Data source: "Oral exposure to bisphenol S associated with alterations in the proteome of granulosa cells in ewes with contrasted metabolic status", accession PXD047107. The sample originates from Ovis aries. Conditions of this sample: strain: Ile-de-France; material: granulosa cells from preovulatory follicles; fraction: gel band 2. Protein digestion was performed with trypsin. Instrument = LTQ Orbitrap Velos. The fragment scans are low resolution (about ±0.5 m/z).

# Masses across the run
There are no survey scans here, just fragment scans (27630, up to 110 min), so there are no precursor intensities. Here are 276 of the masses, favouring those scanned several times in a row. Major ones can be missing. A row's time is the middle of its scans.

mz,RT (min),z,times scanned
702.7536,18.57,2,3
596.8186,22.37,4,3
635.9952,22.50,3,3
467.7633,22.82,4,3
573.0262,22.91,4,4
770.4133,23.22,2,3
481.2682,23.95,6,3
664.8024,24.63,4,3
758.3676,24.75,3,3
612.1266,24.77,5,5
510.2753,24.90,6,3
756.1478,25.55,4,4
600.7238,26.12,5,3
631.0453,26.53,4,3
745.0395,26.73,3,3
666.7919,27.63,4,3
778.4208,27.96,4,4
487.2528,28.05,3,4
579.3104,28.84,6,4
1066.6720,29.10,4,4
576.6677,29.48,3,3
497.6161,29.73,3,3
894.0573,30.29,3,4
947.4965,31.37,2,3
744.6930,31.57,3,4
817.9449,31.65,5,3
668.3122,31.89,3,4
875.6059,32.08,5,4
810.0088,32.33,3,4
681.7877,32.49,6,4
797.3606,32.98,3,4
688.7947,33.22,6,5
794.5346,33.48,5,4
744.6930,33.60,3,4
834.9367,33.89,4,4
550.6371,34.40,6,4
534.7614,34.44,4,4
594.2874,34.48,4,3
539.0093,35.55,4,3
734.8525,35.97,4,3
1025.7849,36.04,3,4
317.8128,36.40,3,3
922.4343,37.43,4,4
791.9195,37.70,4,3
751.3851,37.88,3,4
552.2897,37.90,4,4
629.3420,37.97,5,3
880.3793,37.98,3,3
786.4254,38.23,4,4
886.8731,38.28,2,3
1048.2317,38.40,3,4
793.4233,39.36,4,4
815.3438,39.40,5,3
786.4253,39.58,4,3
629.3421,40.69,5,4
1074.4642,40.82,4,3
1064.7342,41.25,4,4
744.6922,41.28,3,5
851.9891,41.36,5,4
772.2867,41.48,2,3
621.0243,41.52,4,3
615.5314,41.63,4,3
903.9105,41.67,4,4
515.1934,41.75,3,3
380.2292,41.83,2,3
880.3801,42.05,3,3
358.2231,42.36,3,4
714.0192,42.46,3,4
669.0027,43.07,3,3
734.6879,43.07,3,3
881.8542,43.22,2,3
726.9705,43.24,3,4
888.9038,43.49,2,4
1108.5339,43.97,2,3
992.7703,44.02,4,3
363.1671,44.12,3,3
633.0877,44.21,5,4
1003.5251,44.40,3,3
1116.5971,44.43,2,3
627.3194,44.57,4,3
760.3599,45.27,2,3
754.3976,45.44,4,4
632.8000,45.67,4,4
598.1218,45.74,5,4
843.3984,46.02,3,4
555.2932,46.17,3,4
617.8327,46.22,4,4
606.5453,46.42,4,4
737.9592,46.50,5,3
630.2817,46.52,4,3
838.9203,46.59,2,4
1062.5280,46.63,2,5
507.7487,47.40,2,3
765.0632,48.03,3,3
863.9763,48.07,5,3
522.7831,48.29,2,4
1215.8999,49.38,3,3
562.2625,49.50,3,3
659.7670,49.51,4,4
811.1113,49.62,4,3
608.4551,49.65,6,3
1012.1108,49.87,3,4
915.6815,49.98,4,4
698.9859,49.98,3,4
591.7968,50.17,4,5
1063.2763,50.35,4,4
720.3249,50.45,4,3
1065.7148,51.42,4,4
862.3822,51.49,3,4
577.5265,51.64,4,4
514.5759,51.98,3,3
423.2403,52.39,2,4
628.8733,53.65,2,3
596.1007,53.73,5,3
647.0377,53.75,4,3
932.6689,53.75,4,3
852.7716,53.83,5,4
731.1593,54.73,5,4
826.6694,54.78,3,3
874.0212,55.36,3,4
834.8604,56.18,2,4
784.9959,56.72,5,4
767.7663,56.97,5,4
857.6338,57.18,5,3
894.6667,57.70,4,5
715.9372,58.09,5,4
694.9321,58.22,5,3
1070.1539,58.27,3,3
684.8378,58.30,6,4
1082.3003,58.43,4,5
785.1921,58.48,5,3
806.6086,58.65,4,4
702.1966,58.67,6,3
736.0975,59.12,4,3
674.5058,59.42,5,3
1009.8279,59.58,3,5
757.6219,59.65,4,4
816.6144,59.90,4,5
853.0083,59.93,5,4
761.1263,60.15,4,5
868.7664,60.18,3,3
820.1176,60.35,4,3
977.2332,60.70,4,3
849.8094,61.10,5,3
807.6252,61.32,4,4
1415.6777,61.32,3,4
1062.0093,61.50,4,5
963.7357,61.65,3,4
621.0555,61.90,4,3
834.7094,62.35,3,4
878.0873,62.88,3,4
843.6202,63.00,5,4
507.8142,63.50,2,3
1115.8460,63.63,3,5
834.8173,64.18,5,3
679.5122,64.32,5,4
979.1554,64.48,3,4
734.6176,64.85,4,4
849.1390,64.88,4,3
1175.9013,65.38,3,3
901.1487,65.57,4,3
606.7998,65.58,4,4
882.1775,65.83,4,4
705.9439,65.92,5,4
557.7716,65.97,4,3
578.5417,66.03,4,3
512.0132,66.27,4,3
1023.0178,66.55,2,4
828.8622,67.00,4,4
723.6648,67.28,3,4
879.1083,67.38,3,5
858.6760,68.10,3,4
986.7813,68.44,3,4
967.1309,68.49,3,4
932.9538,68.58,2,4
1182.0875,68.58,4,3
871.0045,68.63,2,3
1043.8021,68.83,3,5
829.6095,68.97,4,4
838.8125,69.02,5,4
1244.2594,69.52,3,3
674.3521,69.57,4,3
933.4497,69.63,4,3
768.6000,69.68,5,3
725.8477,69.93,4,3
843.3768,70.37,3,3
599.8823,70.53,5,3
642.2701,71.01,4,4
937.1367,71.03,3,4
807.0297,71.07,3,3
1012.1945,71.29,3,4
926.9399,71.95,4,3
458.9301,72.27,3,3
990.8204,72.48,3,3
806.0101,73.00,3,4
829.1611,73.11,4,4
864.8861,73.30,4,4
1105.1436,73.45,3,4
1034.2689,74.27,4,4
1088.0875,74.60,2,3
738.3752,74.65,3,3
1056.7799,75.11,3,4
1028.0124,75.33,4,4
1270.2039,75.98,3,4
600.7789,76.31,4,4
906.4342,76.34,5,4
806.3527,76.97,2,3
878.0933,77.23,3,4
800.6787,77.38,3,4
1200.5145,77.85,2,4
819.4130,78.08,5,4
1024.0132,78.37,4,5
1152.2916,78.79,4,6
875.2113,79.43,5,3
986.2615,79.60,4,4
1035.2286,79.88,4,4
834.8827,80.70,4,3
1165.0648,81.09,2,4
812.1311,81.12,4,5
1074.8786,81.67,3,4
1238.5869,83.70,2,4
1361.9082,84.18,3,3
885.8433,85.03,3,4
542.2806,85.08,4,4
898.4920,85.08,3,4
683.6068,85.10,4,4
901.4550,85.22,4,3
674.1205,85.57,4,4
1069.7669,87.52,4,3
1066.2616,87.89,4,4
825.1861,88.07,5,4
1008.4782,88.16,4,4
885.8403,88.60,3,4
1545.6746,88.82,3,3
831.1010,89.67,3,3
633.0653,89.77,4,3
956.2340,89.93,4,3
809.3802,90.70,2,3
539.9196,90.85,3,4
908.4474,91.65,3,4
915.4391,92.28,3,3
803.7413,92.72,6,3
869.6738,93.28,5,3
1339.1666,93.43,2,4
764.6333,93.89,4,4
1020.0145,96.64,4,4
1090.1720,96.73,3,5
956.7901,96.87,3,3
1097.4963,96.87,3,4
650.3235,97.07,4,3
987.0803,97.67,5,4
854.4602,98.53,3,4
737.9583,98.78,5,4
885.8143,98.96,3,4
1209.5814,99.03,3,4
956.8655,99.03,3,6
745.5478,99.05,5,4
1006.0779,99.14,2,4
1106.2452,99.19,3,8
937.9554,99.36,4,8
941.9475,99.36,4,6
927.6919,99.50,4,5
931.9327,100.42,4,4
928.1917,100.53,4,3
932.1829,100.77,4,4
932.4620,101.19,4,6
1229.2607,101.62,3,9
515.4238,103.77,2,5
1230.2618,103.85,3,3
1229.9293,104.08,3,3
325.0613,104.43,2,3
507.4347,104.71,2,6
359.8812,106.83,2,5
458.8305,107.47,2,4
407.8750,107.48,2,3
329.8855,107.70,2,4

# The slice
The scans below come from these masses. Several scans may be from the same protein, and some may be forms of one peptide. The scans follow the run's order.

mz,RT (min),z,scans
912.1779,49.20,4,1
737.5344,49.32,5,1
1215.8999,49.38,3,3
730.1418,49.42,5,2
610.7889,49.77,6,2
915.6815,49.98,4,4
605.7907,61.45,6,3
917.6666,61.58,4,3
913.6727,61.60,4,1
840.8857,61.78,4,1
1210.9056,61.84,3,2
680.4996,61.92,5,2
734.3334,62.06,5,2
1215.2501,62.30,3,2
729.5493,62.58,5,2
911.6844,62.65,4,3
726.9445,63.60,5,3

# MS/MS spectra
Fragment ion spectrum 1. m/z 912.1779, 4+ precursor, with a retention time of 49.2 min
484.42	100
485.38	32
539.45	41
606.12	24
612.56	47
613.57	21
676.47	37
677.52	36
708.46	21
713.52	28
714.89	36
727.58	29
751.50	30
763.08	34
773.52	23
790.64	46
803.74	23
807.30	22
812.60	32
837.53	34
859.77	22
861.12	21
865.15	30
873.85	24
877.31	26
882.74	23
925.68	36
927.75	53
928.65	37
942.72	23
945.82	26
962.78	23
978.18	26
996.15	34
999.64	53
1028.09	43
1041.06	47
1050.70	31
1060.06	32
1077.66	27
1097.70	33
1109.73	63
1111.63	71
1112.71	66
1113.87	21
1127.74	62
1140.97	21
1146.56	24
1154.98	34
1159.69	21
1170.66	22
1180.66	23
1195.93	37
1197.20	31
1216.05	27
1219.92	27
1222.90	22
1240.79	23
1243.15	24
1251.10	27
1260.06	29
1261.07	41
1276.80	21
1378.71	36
Suggested sequence: LRVDKNSWQEGDTYAC[+57.0215]VVM[+15.9949]HEALHNHYTQK
How sure: 0.98
Other contenders: none found
Protein: Uncharacterized protein (A0AC11DIZ4)
Interpreted peaks: {"y4": 539.45, "y5": 676.47, "y6": 790.64, "y7": 927.75, "y9": 1111.63, "y10": 1240.79, "y12++": 763.08, "y13++": 812.60, "y20++": 1195.93, "b4": 484.42, "b5": 612.56, "b8": 999.64, "b9": 1127.74, "b12++": 714.89, "b15++": 882.74, "b16++": 962.78, "y6-NH3": 773.52, "b18+++ or b6-H2O": 708.46, "y18++ or b9-H2O": 1109.73, "b4 13C": 485.38, "b5 13C": 613.57, "y7 13C": 928.65}

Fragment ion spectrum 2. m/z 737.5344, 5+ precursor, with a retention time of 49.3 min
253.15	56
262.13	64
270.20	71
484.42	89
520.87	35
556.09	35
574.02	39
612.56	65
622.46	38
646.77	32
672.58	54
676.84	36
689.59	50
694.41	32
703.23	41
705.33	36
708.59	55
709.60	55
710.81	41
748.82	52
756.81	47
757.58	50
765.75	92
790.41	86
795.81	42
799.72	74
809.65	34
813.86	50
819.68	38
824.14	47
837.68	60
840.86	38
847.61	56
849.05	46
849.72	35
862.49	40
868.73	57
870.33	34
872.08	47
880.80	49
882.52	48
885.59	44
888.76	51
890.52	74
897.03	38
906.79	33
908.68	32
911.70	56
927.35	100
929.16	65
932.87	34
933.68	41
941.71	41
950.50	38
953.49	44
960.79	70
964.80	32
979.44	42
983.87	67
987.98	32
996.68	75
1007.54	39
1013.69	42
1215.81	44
Against scan 1, the neutral mass is about 37.95 Da heavier. Shared peaks include that scan's b4, b5, b15++, y6 and y7.
Suggested sequence: LRVDKNSWQEGDTYAC[+57.0215]VVM[+15.9949]HEALHNHYTQK and a calcium ion in place of two protons (+37.947 Da), position not fixed by the fragments
How sure: 0.90
Other contenders: none found
Protein: Uncharacterized protein (A0AC11DIZ4)
Interpreted peaks: {"y6": 790.41, "y7": 927.35, "y16++": 996.68, "b2": 270.20, "b4": 484.42, "b5": 612.56, "b15++": 882.52}

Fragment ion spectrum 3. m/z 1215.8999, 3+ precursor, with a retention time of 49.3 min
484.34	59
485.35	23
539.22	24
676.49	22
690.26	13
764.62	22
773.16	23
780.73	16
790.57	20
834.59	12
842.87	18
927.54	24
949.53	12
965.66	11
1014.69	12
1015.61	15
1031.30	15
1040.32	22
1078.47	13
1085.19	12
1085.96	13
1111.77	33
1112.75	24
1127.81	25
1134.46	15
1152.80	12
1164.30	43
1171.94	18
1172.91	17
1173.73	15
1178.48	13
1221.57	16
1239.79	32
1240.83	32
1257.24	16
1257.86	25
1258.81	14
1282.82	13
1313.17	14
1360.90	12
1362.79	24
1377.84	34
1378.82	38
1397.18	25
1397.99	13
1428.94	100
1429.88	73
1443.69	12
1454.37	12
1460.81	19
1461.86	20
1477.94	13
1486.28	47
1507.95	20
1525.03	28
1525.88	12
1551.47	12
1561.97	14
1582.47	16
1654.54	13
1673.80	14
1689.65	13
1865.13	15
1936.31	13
The same neutral mass as scan 1, in a different charge state and at about the same time. Shared peaks include that scan's b4, b9, y4, y5, y6, y7, y9 and y10.
Suggested sequence: LRVDKNSWQEGDTYAC[+57.0215]VVM[+15.9949]HEALHNHYTQK
How sure: 0.90
Other contenders: none found
Protein: Uncharacterized protein (A0AC11DIZ4)
Interpreted peaks: {"y4": 539.22, "y5": 676.49, "y6": 790.57, "y7": 927.54, "y9": 1111.77, "y10": 1240.83, "y11": 1377.84, "y12": 1525.03, "y24++": 1460.81, "y29+++": 1178.48, "b4": 484.34, "b9": 1127.81, "b10-NH3": 1239.79, "b12 or b24++": 1428.94, "b4 13C": 485.35, "y9 13C": 1112.75, "y12 13C": 1525.88}

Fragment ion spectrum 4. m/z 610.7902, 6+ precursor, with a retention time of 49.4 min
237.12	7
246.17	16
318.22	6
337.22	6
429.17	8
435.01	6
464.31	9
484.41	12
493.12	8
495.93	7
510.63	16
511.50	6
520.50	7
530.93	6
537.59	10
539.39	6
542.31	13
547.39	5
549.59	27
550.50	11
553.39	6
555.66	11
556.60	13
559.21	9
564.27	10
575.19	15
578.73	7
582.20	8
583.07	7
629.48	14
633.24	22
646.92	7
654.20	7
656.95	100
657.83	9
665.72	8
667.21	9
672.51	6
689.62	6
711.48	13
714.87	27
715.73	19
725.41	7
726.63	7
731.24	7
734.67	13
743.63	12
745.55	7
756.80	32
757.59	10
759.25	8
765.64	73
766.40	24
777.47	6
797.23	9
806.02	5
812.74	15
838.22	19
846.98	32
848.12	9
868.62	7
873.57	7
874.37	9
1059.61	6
Against scan 1, this peptide measures about 14.02 Da heavier. Shared peaks include that scan's b4, b12++ and y4.
Suggested sequence: LRVDKNSWQEGDTYAC[+71.0371]VVM[+15.9949]HEALHNHYTQK
How sure: 0.80
Other contenders: none found
Protein: Uncharacterized protein (A0AC11DIZ4), if the peptide is right
Interpreted peaks: {"y4": 539.39, "y7++": 464.31, "y15+++": 633.24, "y16+++": 656.95, "b4": 484.41, "b9++": 564.27, "b12++": 714.87, "b13++": 765.64, "b14++": 846.98}

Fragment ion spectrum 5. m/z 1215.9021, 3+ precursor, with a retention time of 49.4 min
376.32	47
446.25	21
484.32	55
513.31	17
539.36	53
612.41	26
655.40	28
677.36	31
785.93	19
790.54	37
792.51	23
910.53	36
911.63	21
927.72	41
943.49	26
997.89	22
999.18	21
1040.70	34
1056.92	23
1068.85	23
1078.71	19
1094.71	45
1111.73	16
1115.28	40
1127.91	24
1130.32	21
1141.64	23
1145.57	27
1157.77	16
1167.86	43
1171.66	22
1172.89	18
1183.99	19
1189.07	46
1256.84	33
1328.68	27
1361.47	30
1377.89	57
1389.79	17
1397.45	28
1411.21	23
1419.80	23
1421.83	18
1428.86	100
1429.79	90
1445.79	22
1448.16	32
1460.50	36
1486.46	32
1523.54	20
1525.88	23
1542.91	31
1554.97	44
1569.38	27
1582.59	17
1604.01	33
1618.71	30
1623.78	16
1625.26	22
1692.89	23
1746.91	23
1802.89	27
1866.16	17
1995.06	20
The same neutral mass as scan 1, in a different charge state and at about the same time. The peaks in common include scan 1's b4, b5, b9, y4, y6, y7 and y9.
Suggested sequence: LRVDKNSWQEGDTYAC[+57.0215]VVM[+15.9949]HEALHNHYTQK
How sure: 0.99
Other contenders: none found
Protein: Uncharacterized protein (A0AC11DIZ4)
Interpreted peaks: {"y3": 376.32, "y4": 539.36, "y6": 790.54, "y7": 927.72, "y8": 1040.70, "y9": 1111.73, "y11": 1377.89, "y13": 1623.78, "y24++": 1460.50, "b4": 484.32, "b5": 612.41, "b9": 1127.91, "b10": 1256.84, "b14": 1692.89, "y9-NH3": 1094.71, "b24-H2O++": 1419.80, "b12 or b24++": 1428.86}

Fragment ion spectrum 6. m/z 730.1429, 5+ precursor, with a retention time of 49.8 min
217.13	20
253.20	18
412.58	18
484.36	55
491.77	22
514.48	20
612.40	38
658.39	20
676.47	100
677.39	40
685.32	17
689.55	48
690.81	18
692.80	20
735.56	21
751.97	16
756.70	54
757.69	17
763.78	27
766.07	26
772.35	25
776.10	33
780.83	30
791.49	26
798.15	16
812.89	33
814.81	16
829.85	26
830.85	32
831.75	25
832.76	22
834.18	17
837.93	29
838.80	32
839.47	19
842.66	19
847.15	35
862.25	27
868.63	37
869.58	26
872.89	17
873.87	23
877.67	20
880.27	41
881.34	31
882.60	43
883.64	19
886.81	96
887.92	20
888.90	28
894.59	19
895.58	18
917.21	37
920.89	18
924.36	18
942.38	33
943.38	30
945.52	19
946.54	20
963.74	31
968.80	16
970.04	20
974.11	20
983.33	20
Relative to scan 1, the neutral mass is about 1.00 Da heavier. Recurring here: scan 1's b4, b5, b15++, y5 and y13++.
Suggested sequence: LRVDKNSWQEGDTYAC[+57.0215]VVM[+15.9949]HEALHN[+0.9840]HYTQK
How sure: 0.65
Other contenders: LRVDKNSWQEGDTYAC[+57.0215]VVM[+15.9949]HEALHNHYTQ[+0.9840]K (prob. 0.15); LRVDKN[+0.9840]SWQEGDTYAC[+57.0215]VVM[+15.9949]HEALHNHYTQK (prob. 0.05)
The doubt is over which residue is modified.
Protein: Uncharacterized protein (A0AC11DIZ4)
Interpreted peaks for the first candidate: {"y5": 676.47, "y6": 791.49, "y13++": 812.89, "y15++": 942.38, "b4": 484.36, "b5": 612.40, "b14++": 847.15, "b15++": 882.60, "y5-H2O": 658.39, "b2-NH3": 253.20, "y5 13C": 677.39}

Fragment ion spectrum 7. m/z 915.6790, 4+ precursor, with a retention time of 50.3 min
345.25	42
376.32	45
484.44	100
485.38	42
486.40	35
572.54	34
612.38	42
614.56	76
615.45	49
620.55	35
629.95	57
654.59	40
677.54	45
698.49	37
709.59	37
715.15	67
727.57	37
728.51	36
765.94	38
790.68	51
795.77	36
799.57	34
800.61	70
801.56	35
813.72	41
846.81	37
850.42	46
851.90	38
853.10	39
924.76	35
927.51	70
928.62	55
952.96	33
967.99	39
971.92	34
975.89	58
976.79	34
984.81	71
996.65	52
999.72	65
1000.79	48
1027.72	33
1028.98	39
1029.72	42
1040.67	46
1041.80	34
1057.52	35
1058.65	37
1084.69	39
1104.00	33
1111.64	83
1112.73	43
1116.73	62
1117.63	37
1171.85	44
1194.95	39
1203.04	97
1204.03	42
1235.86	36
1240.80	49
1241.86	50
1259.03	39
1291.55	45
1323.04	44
Suggested sequence: LRVDKNSWQEGDTYAC[+71.0371]VVM[+15.9949]HEALHNHYTQK
How sure: 0.35
Other contenders: none found
Protein: Uncharacterized protein (A0AC11DIZ4), if the peptide is right
Interpreted peaks: {"y3": 376.32, "y6": 790.68, "y7": 927.51, "y8": 1040.67, "y9": 1111.64, "y10": 1240.80, "y16++": 984.81, "y18++": 1116.73, "y20++": 1203.04, "b4": 484.44, "b5": 612.38, "b7": 813.72, "b8": 999.72, "b12++": 715.15, "b4 13C": 485.38, "b8 13C": 1000.79, "y8 13C": 1041.80, "y9 13C": 1112.73}

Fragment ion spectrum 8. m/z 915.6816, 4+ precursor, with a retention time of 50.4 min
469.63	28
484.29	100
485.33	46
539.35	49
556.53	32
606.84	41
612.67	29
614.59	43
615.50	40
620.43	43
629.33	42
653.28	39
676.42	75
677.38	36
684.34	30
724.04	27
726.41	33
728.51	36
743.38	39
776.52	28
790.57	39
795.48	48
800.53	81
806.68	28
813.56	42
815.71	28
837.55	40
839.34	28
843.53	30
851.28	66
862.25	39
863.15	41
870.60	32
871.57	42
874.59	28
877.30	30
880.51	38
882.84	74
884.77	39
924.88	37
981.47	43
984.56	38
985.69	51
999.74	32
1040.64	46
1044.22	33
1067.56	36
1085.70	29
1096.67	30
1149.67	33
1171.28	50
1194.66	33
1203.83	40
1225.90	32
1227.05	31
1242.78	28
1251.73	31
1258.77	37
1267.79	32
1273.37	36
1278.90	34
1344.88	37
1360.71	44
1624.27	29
Against scan 5, the neutral mass is about 14.01 Da heavier. The peaks in common include that scan's b4, y4, y6 and y8.
Suggested sequence: LRVDKNSWQEGDTYAC[+71.0371]VVM[+15.9949]HEALHNHYTQK
How sure: 0.65
Other contenders: none found
Protein: Uncharacterized protein (A0AC11DIZ4), if the peptide is right
Interpreted peaks: {"y4": 539.35, "y5": 676.42, "y6": 790.57, "y8": 1040.64, "y9++": 556.53, "y16++": 984.56, "b4": 484.29, "b6": 726.41, "b7": 813.56, "b8": 999.74, "b15++": 882.84, "y21-H2O+++": 839.34, "b7-H2O": 795.48, "y5 13C": 677.38}

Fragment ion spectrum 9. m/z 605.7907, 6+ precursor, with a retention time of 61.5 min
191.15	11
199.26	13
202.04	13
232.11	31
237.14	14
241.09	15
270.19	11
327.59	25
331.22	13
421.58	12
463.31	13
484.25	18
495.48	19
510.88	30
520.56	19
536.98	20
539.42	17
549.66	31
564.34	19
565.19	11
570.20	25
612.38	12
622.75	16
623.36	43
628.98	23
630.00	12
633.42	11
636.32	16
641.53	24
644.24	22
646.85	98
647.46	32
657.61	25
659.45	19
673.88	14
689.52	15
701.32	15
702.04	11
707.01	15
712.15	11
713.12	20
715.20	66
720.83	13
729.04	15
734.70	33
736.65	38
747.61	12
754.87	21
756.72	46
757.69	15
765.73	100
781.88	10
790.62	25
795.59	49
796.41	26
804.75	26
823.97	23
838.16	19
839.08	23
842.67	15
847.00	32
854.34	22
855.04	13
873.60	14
Against scan 1, the neutral mass is about 15.98 Da lighter. Shared peaks include scan 1's b4, b5, b12++ and y4.
Suggested sequence: LRVDKNSWQEGDTYAC[+57.0215]VVMHEALHNHYTQK
How sure: 0.99
Other contenders: none found
Protein: Uncharacterized protein (A0AC11DIZ4)
Interpreted peaks: {"y4": 539.42, "y11++": 689.52, "y15+++": 623.36, "y16+++": 646.85, "y18+++": 734.70, "b2": 270.19, "b4": 484.25, "b5": 612.38, "b9++": 564.34, "b10++": 628.98, "b11++": 657.61, "b12++": 715.20, "b13++": 765.73, "b14++": 847.00}

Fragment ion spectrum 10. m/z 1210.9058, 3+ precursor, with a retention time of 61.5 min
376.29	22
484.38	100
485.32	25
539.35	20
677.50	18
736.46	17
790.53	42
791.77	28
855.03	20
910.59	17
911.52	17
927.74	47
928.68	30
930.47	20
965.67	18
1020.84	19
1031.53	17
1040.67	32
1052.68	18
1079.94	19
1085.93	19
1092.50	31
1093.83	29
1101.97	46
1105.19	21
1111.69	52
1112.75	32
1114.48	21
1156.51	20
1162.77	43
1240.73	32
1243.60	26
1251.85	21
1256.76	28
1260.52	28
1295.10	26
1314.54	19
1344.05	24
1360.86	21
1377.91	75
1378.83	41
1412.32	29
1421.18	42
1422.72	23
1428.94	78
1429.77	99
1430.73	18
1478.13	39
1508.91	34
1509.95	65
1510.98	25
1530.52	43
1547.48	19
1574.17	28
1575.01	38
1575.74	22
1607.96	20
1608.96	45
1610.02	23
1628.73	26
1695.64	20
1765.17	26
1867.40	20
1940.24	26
Compared with scan 3, the neutral mass is about 14.98 Da lighter. Recurring here: that scan's b4, y4, y6, y7, y9, y10 and y11.
Suggested sequence: LRVDKN[+0.9840]SWQEGDTYAC[+57.0215]VVMHEALHNHYTQK
How sure: 0.65
Other contenders: LRVDKNSWQ[+0.9840]EGDTYAC[+57.0215]VVMHEALHNHYTQK (prob. 0.15); LRVDKNSWQEGDTYAC[+57.0215]VVMHEALHNHYTQK with an M+1 precursor (prob. 0.10)
Protein: Uncharacterized protein (A0AC11DIZ4)
Interpreted peaks for the first candidate: {"y3": 376.29, "y4": 539.35, "y6": 790.53, "y7": 927.74, "y8": 1040.67, "y9": 1111.69, "y10": 1240.73, "y11": 1377.91, "y12": 1508.91, "y13": 1607.96, "y18++": 1101.97, "y26++": 1574.17, "b4": 484.38, "b12": 1429.77, "b21++": 1260.52, "b24++": 1421.18, "b25++": 1478.13, "b27++": 1628.73, "b27+++": 1085.93, "y7-NH3": 910.59, "y11-NH3": 1360.86, "b21-H2O++": 1251.85, "b24-H2O++": 1412.32, "b4 13C": 485.32, "y7 13C": 928.68, "y9 13C": 1112.75, "y11 13C": 1378.83, "b12 13C": 1430.73}

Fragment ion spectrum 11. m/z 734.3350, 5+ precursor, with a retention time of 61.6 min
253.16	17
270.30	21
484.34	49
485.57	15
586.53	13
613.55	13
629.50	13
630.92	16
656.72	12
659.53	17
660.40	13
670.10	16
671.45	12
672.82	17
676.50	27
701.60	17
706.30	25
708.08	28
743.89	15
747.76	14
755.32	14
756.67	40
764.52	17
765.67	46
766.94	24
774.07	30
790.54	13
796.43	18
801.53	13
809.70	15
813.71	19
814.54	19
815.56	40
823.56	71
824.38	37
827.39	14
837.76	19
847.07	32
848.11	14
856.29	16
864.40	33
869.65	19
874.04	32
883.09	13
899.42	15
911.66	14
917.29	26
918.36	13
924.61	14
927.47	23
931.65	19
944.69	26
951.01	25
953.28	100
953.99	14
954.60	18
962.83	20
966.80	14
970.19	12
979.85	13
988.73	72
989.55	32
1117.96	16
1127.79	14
Against scan 2, this peptide measures about 16.00 Da lighter. Recurring here: that scan's b2, b4, y6 and y7. Shifted by that mass, divided by the ion's charge: scan 2's y16++ to 988.73.
Suggested sequence: LRVDKNSWQEGDTYAC[+57.0215]VVMHEALHNHYTQK + a calcium ion in place of two protons (+37.947 Da) (site open)
How sure: 0.90
Other contenders: none found
Protein: Uncharacterized protein (A0AC11DIZ4)
Interpreted peaks: {"y5": 676.50, "y6": 790.54, "y7": 927.47, "y12++": 774.07, "y13++": 823.56, "y15++": 953.28, "y16++": 988.73, "b2": 270.30, "b4": 484.34, "b7": 813.71, "b13++": 765.67, "b14++": 847.07, "b16++": 962.83, "b2-NH3": 253.16, "b7-NH3": 796.43, "y16+++ or y5-NH3": 659.53}

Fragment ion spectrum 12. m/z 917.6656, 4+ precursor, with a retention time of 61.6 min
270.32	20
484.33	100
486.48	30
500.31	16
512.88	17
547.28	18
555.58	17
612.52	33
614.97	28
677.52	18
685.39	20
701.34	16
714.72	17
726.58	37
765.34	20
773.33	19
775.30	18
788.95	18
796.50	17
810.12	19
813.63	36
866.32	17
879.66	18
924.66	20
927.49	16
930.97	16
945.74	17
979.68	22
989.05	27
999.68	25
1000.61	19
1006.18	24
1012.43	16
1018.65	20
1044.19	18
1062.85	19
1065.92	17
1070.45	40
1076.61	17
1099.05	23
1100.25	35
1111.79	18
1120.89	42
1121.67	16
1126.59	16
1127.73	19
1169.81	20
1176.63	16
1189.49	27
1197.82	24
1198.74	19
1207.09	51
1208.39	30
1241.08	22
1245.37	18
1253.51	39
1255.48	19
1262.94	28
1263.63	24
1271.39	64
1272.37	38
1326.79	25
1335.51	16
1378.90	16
Suggested sequence: unassigned

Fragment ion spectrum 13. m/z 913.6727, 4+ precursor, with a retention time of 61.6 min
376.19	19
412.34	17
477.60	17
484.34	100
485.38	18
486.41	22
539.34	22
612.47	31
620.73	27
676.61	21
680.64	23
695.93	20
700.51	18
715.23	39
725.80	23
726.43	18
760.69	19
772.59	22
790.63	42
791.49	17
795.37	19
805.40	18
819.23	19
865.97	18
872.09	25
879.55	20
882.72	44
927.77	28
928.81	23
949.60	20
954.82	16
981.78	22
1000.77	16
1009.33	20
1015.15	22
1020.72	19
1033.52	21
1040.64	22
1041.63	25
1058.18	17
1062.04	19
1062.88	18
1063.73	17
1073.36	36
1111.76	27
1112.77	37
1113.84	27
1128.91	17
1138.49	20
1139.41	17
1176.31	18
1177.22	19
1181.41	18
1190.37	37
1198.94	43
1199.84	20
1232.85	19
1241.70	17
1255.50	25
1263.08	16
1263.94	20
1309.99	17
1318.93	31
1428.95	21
Compared with scan 9, this peptide measures about 21.96 Da heavier. Shared peaks include scan 9's b4, b5, b12++ and y4. Moved by the same mass, divided by the ion's charge: that scan's y11++ to 700.51.
Suggested sequence: LRVDKNSWQEGDTYAC[+57.0215]VVMHEALHNHYTQK with a sodium ion in place of a proton (+21.982 Da) (unlocalised)
How sure: 0.90
Other contenders: none found
Protein: Uncharacterized protein (A0AC11DIZ4)
Interpreted peaks: {"y3": 376.19, "y4": 539.34, "y6": 790.63, "y8": 1040.64, "y9": 1111.76, "y11++": 700.51, "y18++": 1112.77, "y20++": 1198.94, "y21++": 1263.08, "b4": 484.34, "b5": 612.47, "b6": 726.43, "b12++": 715.23, "b15++": 882.72, "b4 13C": 485.38, "y6 13C": 791.49}

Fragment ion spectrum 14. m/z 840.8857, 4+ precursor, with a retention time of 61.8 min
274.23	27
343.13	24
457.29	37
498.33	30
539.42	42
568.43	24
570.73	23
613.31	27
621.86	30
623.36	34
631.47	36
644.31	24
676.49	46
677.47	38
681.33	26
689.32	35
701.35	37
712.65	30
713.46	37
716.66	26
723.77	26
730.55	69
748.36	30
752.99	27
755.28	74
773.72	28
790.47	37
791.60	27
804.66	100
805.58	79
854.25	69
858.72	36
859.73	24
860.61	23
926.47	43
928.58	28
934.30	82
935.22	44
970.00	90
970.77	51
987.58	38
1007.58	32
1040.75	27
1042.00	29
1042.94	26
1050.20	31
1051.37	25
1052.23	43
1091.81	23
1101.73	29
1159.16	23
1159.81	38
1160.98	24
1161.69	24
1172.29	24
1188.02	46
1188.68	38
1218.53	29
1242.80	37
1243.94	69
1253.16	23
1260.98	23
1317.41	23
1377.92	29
Relative to scan 9, the neutral mass is about 269.19 Da lighter. Shared peaks include that scan's y4 and y15+++. Moved by the same mass, divided by the ion's charge: scan 9's b14++ to 712.65 (b12++ here).
Suggested sequence: VDKNSWQEGDTYAC[+57.0215]VVMHEALHNHYTQK
How sure: 0.99
Other contenders: none found
Protein: Uncharacterized protein (A0AC11DIZ4)
Interpreted peaks: {"y4": 539.42, "y5": 676.49, "y6": 790.47, "y8": 1040.75, "y11": 1377.92, "y13++": 804.66, "y14++": 854.25, "y15++": 934.30, "y15+++": 623.36, "y17+++": 701.35, "y18++": 1101.73, "y19++": 1159.16, "y20++": 1188.02, "b4": 457.29, "b6": 730.55, "b8": 987.58, "b12++": 712.65, "b6-NH3": 713.46, "b18-H2O++": 1052.23}

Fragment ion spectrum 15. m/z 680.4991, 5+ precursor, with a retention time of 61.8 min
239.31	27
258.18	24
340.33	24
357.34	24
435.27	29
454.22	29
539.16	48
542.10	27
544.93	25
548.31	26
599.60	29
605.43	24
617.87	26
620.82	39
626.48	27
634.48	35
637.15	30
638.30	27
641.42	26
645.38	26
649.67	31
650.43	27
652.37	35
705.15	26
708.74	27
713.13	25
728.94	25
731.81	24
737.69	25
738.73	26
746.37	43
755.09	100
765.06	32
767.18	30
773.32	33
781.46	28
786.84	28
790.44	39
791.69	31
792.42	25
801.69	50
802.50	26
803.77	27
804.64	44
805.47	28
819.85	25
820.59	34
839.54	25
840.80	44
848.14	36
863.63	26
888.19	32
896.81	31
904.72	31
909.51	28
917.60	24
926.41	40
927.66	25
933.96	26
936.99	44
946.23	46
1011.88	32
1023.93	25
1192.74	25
Compared with scan 14, this peptide measures about 37.95 Da heavier. Shared peaks include scan 14's y4, y6, y13++ and y15++.
Suggested sequence: VDKNSWQEGDTYAC[+57.0215]VVMHEALHNHYTQK with a calcium ion in place of two protons (+37.947 Da); the site is not settled
How sure: 0.90
Other contenders: none found
Protein: Uncharacterized protein (A0AC11DIZ4)
Interpreted peaks: {"y4": 539.16, "y6": 790.44, "y7": 927.66, "y10++": 620.82, "y12++": 755.09, "y13++": 804.64, "y15++": 933.96, "y19+++": 773.32, "y20+++": 792.42, "b9++": 542.10, "b10++": 599.60, "b11++": 649.67, "b15++": 896.81, "b16++": 946.23, "b17++": 1011.88, "y2-NH3": 258.18, "y7-H2O": 909.51, "b13++ or y19-H2O+++": 767.18}

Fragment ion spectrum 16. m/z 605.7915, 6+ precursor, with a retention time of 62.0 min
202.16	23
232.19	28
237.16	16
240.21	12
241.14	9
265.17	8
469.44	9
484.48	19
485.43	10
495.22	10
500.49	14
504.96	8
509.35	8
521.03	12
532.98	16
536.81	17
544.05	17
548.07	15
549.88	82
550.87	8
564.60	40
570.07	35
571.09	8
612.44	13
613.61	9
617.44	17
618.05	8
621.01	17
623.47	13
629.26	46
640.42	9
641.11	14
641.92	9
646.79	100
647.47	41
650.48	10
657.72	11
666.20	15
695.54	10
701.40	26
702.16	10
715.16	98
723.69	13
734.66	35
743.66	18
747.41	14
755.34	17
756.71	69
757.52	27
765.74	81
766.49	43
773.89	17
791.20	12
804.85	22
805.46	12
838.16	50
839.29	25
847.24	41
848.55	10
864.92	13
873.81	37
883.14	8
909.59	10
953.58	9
The same precursor as scan 9. Recurring here: scan 9's b5, b9++, b10++, b12++, b13++, b14++, y16+++ and y18+++.
Suggested sequence: LRVDKNSWQEGDTYAC[+57.0215]VVMHEALHNHYTQK
How sure: 0.90
Other contenders: none found
Protein: Uncharacterized protein (A0AC11DIZ4)
Interpreted peaks: {"y10++": 621.01, "y16+++": 646.79, "y18+++": 734.66, "b4": 484.48, "b5": 612.44, "b8++": 500.49, "b9++": 564.60, "b10++": 629.26, "b12++": 715.16, "b13++": 765.74, "b14++": 847.24, "b16-H2O++": 953.58}

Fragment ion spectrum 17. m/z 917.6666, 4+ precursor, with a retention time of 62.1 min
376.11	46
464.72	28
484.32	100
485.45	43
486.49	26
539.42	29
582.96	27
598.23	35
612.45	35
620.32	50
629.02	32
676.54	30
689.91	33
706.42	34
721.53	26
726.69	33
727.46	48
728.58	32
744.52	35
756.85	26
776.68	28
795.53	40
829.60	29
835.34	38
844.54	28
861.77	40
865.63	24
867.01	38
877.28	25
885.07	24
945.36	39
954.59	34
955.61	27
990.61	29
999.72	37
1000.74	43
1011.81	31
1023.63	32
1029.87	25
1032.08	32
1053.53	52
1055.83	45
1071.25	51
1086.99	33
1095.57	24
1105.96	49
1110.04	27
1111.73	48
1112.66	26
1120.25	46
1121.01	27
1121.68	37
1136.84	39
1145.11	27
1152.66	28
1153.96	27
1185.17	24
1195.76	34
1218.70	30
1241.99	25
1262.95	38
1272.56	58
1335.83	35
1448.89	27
Suggested sequence: LRVDKNSWQEGDTYAC[+57.0215]VVMHEALHNHYTQK plus a calcium ion in place of two protons (+37.947 Da), site not determined
How sure: 0.40
Other contenders: none found
Protein: Uncharacterized protein (A0AC11DIZ4), if the peptide is right
Interpreted peaks: {"y3": 376.11, "y4": 539.42, "y5": 676.54, "y9": 1111.73, "b4": 484.32, "b5": 612.45, "b6": 726.69, "b8": 999.72, "b10++": 629.02, "b20++": 1195.76, "b4 13C": 485.45, "y9 13C": 1112.66}

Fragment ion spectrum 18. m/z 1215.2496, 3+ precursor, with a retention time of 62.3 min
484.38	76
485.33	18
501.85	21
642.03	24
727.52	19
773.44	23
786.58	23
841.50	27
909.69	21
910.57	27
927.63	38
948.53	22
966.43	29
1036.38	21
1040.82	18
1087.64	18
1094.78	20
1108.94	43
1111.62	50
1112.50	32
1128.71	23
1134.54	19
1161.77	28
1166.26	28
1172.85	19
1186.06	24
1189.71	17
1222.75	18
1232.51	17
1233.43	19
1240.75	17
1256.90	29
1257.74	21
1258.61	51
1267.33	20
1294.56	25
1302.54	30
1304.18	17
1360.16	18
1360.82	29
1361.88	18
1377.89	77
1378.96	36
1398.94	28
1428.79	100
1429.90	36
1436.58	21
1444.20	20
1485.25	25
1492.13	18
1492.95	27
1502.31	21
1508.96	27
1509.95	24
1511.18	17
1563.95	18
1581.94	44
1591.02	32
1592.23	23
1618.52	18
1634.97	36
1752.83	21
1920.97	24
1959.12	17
Suggested sequence: LRVDKNSWQEGDTYAC[+71.0371]VVMHEALHNHYTQK
How sure: 0.35
Other contenders: none found
Protein: Uncharacterized protein (A0AC11DIZ4), if the peptide is right
Interpreted peaks: {"y7": 927.63, "y8": 1040.82, "y9": 1111.62, "y10": 1240.75, "y11": 1377.89, "y12": 1508.96, "y18++": 1108.94, "y19++": 1166.26, "b4": 484.38, "b10": 1256.90, "b12": 1428.79, "b21++": 1267.33, "b22++": 1302.54, "b27++": 1634.97, "y6-NH3": 773.44, "y7-H2O": 909.69, "y7-NH3": 910.57, "y9-NH3": 1094.78, "y10-H2O": 1222.75, "y11-NH3": 1360.82, "b4 13C": 485.33, "y9 13C": 1112.50, "b10 13C": 1257.74, "y11-NH3 13C": 1361.88, "y11 13C": 1378.96, "b12 13C": 1429.90, "y12 13C": 1509.95}

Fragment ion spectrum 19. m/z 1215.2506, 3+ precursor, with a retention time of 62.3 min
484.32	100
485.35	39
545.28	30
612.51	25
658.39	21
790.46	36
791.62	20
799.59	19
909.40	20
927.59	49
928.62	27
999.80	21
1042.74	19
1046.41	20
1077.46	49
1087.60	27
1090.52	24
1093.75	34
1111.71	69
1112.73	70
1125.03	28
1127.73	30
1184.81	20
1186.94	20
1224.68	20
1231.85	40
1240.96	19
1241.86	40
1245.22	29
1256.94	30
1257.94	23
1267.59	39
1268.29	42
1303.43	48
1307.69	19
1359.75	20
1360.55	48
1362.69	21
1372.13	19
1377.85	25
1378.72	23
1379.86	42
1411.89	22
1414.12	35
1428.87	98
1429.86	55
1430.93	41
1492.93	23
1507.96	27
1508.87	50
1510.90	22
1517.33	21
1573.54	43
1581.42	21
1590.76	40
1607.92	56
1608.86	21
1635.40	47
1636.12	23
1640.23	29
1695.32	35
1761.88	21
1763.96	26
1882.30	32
Suggested sequence: LRVDKNSWQEGDTYAC[+71.0371]VVMHEALHNHYTQK
How sure: 0.35
Other contenders: none found
Protein: Uncharacterized protein (A0AC11DIZ4), if the peptide is right
Interpreted peaks: {"y6": 790.46, "y7": 927.59, "y9": 1111.71, "y11": 1377.85, "y12": 1508.87, "y13": 1607.92, "b4": 484.32, "b5": 612.51, "b8": 999.80, "b9": 1127.73, "b12": 1428.87, "b15": 1763.96, "b27+++": 1090.52, "y5-H2O": 658.39, "y25-H2O++": 1507.96, "b4 13C": 485.35, "y6 13C": 791.62, "y7 13C": 928.62, "y11 13C": 1378.72, "b12 13C": 1429.86, "y13 13C": 1608.86}

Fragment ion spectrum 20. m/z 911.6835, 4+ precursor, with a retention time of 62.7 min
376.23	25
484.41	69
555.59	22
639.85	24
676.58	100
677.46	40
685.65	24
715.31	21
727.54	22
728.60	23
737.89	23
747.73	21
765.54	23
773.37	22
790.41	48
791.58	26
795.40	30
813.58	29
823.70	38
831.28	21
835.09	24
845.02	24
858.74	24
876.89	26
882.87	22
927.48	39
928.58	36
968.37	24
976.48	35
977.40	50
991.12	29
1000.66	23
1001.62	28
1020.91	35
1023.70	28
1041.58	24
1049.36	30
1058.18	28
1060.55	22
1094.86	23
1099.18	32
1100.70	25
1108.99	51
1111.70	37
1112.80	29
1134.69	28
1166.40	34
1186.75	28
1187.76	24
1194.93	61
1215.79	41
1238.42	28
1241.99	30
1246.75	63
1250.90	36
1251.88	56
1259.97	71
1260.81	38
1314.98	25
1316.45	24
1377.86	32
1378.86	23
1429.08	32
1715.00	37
Suggested sequence: LRVDKNSWQEGDTYAC[+71.0371]VVMHEALHNHYTQK
How sure: 0.35
Other contenders: none found
Protein: Uncharacterized protein (A0AC11DIZ4), if the peptide is right
Interpreted peaks: {"y3": 376.23, "y5": 676.58, "y6": 790.41, "y7": 927.48, "y9": 1111.70, "y11": 1377.86, "y16++": 976.48, "y17++": 1058.18, "y18++": 1108.99, "y19++": 1166.40, "y20++": 1194.93, "b4": 484.41, "b7": 813.58, "b12++": 715.31, "b13++": 765.54, "y8-NH3": 1023.70, "b15++ or y22+++": 882.87, "y5 13C": 677.46, "y6 13C": 791.58, "y9 13C": 1112.80, "y11 13C": 1378.86}

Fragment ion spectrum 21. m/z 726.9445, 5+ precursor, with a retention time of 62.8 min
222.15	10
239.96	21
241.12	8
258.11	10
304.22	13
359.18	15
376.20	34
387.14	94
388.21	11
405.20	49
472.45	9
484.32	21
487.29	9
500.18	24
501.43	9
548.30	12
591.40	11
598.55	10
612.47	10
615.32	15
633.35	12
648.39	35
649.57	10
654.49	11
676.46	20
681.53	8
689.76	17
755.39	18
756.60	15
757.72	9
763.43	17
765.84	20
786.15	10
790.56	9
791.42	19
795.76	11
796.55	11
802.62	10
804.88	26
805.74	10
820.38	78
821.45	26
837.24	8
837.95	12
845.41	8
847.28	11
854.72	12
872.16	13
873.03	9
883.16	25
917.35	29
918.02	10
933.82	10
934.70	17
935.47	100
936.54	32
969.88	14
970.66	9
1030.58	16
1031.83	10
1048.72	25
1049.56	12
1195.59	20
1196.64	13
Compared with scan 1, this peptide measures about 15.00 Da lighter. Recurring here: scan 1's b4, b5 and y5. Moved by the same mass, divided by the ion's charge: that scan's y12++ to 755.39.
Suggested sequence: LRVDKNSWQEGDTYAC[+57.0215]VVMHEALHN[+0.9840]HYTQK
How sure: 0.80
Other contenders: LRVDKNSWQEGDTYAC[+57.0215]VVMHEALHNHYTQ[+0.9840]K (prob. 0.05)
The doubt is over which residue is modified.
Protein: Uncharacterized protein (A0AC11DIZ4)
Interpreted peaks for the first candidate: {"y3": 376.20, "y5": 676.46, "y6": 791.42, "y12++": 755.39, "y15++": 934.70, "b4": 484.32, "b5": 612.47, "b20++": 1195.59, "y3-NH3": 359.18}

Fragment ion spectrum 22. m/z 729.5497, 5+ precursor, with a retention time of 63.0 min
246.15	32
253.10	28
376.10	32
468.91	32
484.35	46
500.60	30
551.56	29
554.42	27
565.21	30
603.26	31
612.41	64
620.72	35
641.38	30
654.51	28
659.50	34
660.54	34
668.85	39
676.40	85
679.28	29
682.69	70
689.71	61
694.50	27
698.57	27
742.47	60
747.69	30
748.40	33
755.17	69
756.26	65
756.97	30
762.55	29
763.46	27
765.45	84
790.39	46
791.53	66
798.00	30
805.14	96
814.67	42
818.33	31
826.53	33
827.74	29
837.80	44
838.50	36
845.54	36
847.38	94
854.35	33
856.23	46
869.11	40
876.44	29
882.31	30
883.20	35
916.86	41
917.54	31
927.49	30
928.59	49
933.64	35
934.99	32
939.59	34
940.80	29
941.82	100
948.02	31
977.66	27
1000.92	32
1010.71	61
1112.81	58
Against scan 16, the neutral mass is about 14.01 Da heavier. Recurring here: that scan's b4, b5, b8++ and b13++.
Suggested sequence: LRVDKNSWQEGDTYAC[+71.0371]VVMHEALHNHYTQK
How sure: 0.65
Other contenders: none found
Protein: Uncharacterized protein (A0AC11DIZ4), if the peptide is right
Interpreted peaks: {"y3": 376.10, "y5": 676.40, "y6": 790.39, "y7": 927.49, "b4": 484.35, "b5": 612.41, "b8++": 500.60, "b13++": 765.45, "b2-NH3": 253.10}

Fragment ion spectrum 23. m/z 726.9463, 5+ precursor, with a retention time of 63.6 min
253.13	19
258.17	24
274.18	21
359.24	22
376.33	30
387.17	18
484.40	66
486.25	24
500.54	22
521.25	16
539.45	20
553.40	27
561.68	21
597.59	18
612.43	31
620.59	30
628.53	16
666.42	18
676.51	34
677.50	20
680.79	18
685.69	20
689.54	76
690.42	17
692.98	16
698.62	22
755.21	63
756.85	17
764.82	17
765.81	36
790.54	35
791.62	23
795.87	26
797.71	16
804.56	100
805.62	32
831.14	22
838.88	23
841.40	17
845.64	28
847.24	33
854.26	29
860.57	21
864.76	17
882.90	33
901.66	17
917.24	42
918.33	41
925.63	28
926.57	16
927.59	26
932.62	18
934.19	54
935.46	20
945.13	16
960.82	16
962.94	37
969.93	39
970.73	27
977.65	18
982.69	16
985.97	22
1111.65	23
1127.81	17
Compared with scan 9, the neutral mass is about 0.99 Da heavier. Recurring here: scan 9's b4, b5, y4 and y11++.
Suggested sequence: LRVDKN[+0.9840]SWQEGDTYAC[+57.0215]VVMHEALHNHYTQK
How sure: 0.55
Other contenders: LRVDKNSWQEGDTYAC[+57.0215]VVMHEALHNHYTQK with an M+1 precursor (prob. 0.15); LRVDKNSWQ[+0.9840]EGDTYAC[+57.0215]VVMHEALHNHYTQK (prob. 0.15)
Protein: Uncharacterized protein (A0AC11DIZ4)
Interpreted peaks for the first candidate: {"y3": 376.33, "y4": 539.45, "y5": 676.51, "y6": 790.54, "y7": 927.59, "y9": 1111.65, "y11++": 689.54, "y12++": 755.21, "y13++": 804.56, "y14++": 854.26, "y15++": 934.19, "y16++": 969.93, "b4": 484.40, "b5": 612.43, "b15++": 882.90, "b16++": 962.94, "b19++": 1127.81, "y5 13C": 677.50, "y6 13C": 791.62}

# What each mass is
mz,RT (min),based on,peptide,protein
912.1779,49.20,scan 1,LRVDKNSWQEGDTYAC[+57.0215]VVM[+15.9949]HEALHNHYTQK,Uncharacterized protein (A0AC11DIZ4)
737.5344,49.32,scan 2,LRVDKNSWQEGDTYAC[+57.0215]VVM[+15.9949]HEALHNHYTQK with a calcium ion in place of two protons (+37.947 Da); the site is not settled,Uncharacterized protein (A0AC11DIZ4)
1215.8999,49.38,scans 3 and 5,LRVDKNSWQEGDTYAC[+57.0215]VVM[+15.9949]HEALHNHYTQK,Uncharacterized protein (A0AC11DIZ4)
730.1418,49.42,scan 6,LRVDKNSWQEGDTYAC[+57.0215]VVM[+15.9949]HEALHN[+0.9840]HYTQK (site uncertain),Uncharacterized protein (A0AC11DIZ4)
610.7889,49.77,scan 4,LRVDKNSWQEGDTYAC[+71.0371]VVM[+15.9949]HEALHNHYTQK (uncertain),"Uncharacterized protein (A0AC11DIZ4), if the peptide is right"
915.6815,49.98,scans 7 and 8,LRVDKNSWQEGDTYAC[+71.0371]VVM[+15.9949]HEALHNHYTQK (uncertain),"Uncharacterized protein (A0AC11DIZ4), if the peptide is right"
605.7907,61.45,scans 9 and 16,LRVDKNSWQEGDTYAC[+57.0215]VVMHEALHNHYTQK,Uncharacterized protein (A0AC11DIZ4)
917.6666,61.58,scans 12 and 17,"LRVDKNSWQEGDTYAC[+57.0215]VVMHEALHNHYTQK plus a calcium ion in place of two protons (+37.947 Da), site not determined (only a guess)","Uncharacterized protein (A0AC11DIZ4), if the peptide is right"
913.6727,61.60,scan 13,"LRVDKNSWQEGDTYAC[+57.0215]VVMHEALHNHYTQK and a sodium ion in place of a proton (+21.982 Da), position not fixed by the fragments",Uncharacterized protein (A0AC11DIZ4)
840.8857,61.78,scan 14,VDKNSWQEGDTYAC[+57.0215]VVMHEALHNHYTQK,Uncharacterized protein (A0AC11DIZ4)
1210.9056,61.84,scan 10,LRVDKN[+0.9840]SWQEGDTYAC[+57.0215]VVMHEALHNHYTQK (modification uncertain),Uncharacterized protein (A0AC11DIZ4)
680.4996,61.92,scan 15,VDKNSWQEGDTYAC[+57.0215]VVMHEALHNHYTQK with a calcium ion in place of two protons (+37.947 Da); the site is not settled,Uncharacterized protein (A0AC11DIZ4)
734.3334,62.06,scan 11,LRVDKNSWQEGDTYAC[+57.0215]VVMHEALHNHYTQK with a calcium ion in place of two protons (+37.947 Da); the site is not settled,Uncharacterized protein (A0AC11DIZ4)
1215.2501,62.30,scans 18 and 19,LRVDKNSWQEGDTYAC[+71.0371]VVMHEALHNHYTQK (only a guess),"Uncharacterized protein (A0AC11DIZ4), if the peptide is right"
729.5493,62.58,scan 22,LRVDKNSWQEGDTYAC[+71.0371]VVMHEALHNHYTQK (uncertain),"Uncharacterized protein (A0AC11DIZ4), if the peptide is right"
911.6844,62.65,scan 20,LRVDKNSWQEGDTYAC[+71.0371]VVMHEALHNHYTQK (only a guess),"Uncharacterized protein (A0AC11DIZ4), if the peptide is right"
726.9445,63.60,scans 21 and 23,LRVDKNSWQEGDTYAC[+57.0215]VVMHEALHN[+0.9840]HYTQK (site uncertain),Uncharacterized protein (A0AC11DIZ4)

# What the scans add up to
- Scans 1, 2, 3, 5, 6, 9, 10, 11, 13, 14, 15, 16, 21 and 23: 2 peptides of Uncharacterized protein (A0AC11DIZ4). These scans cover residues 262-291 of its 624 residues. Scans 4, 7, 8, 17, 18, 19, 20 and 22 may belong here too.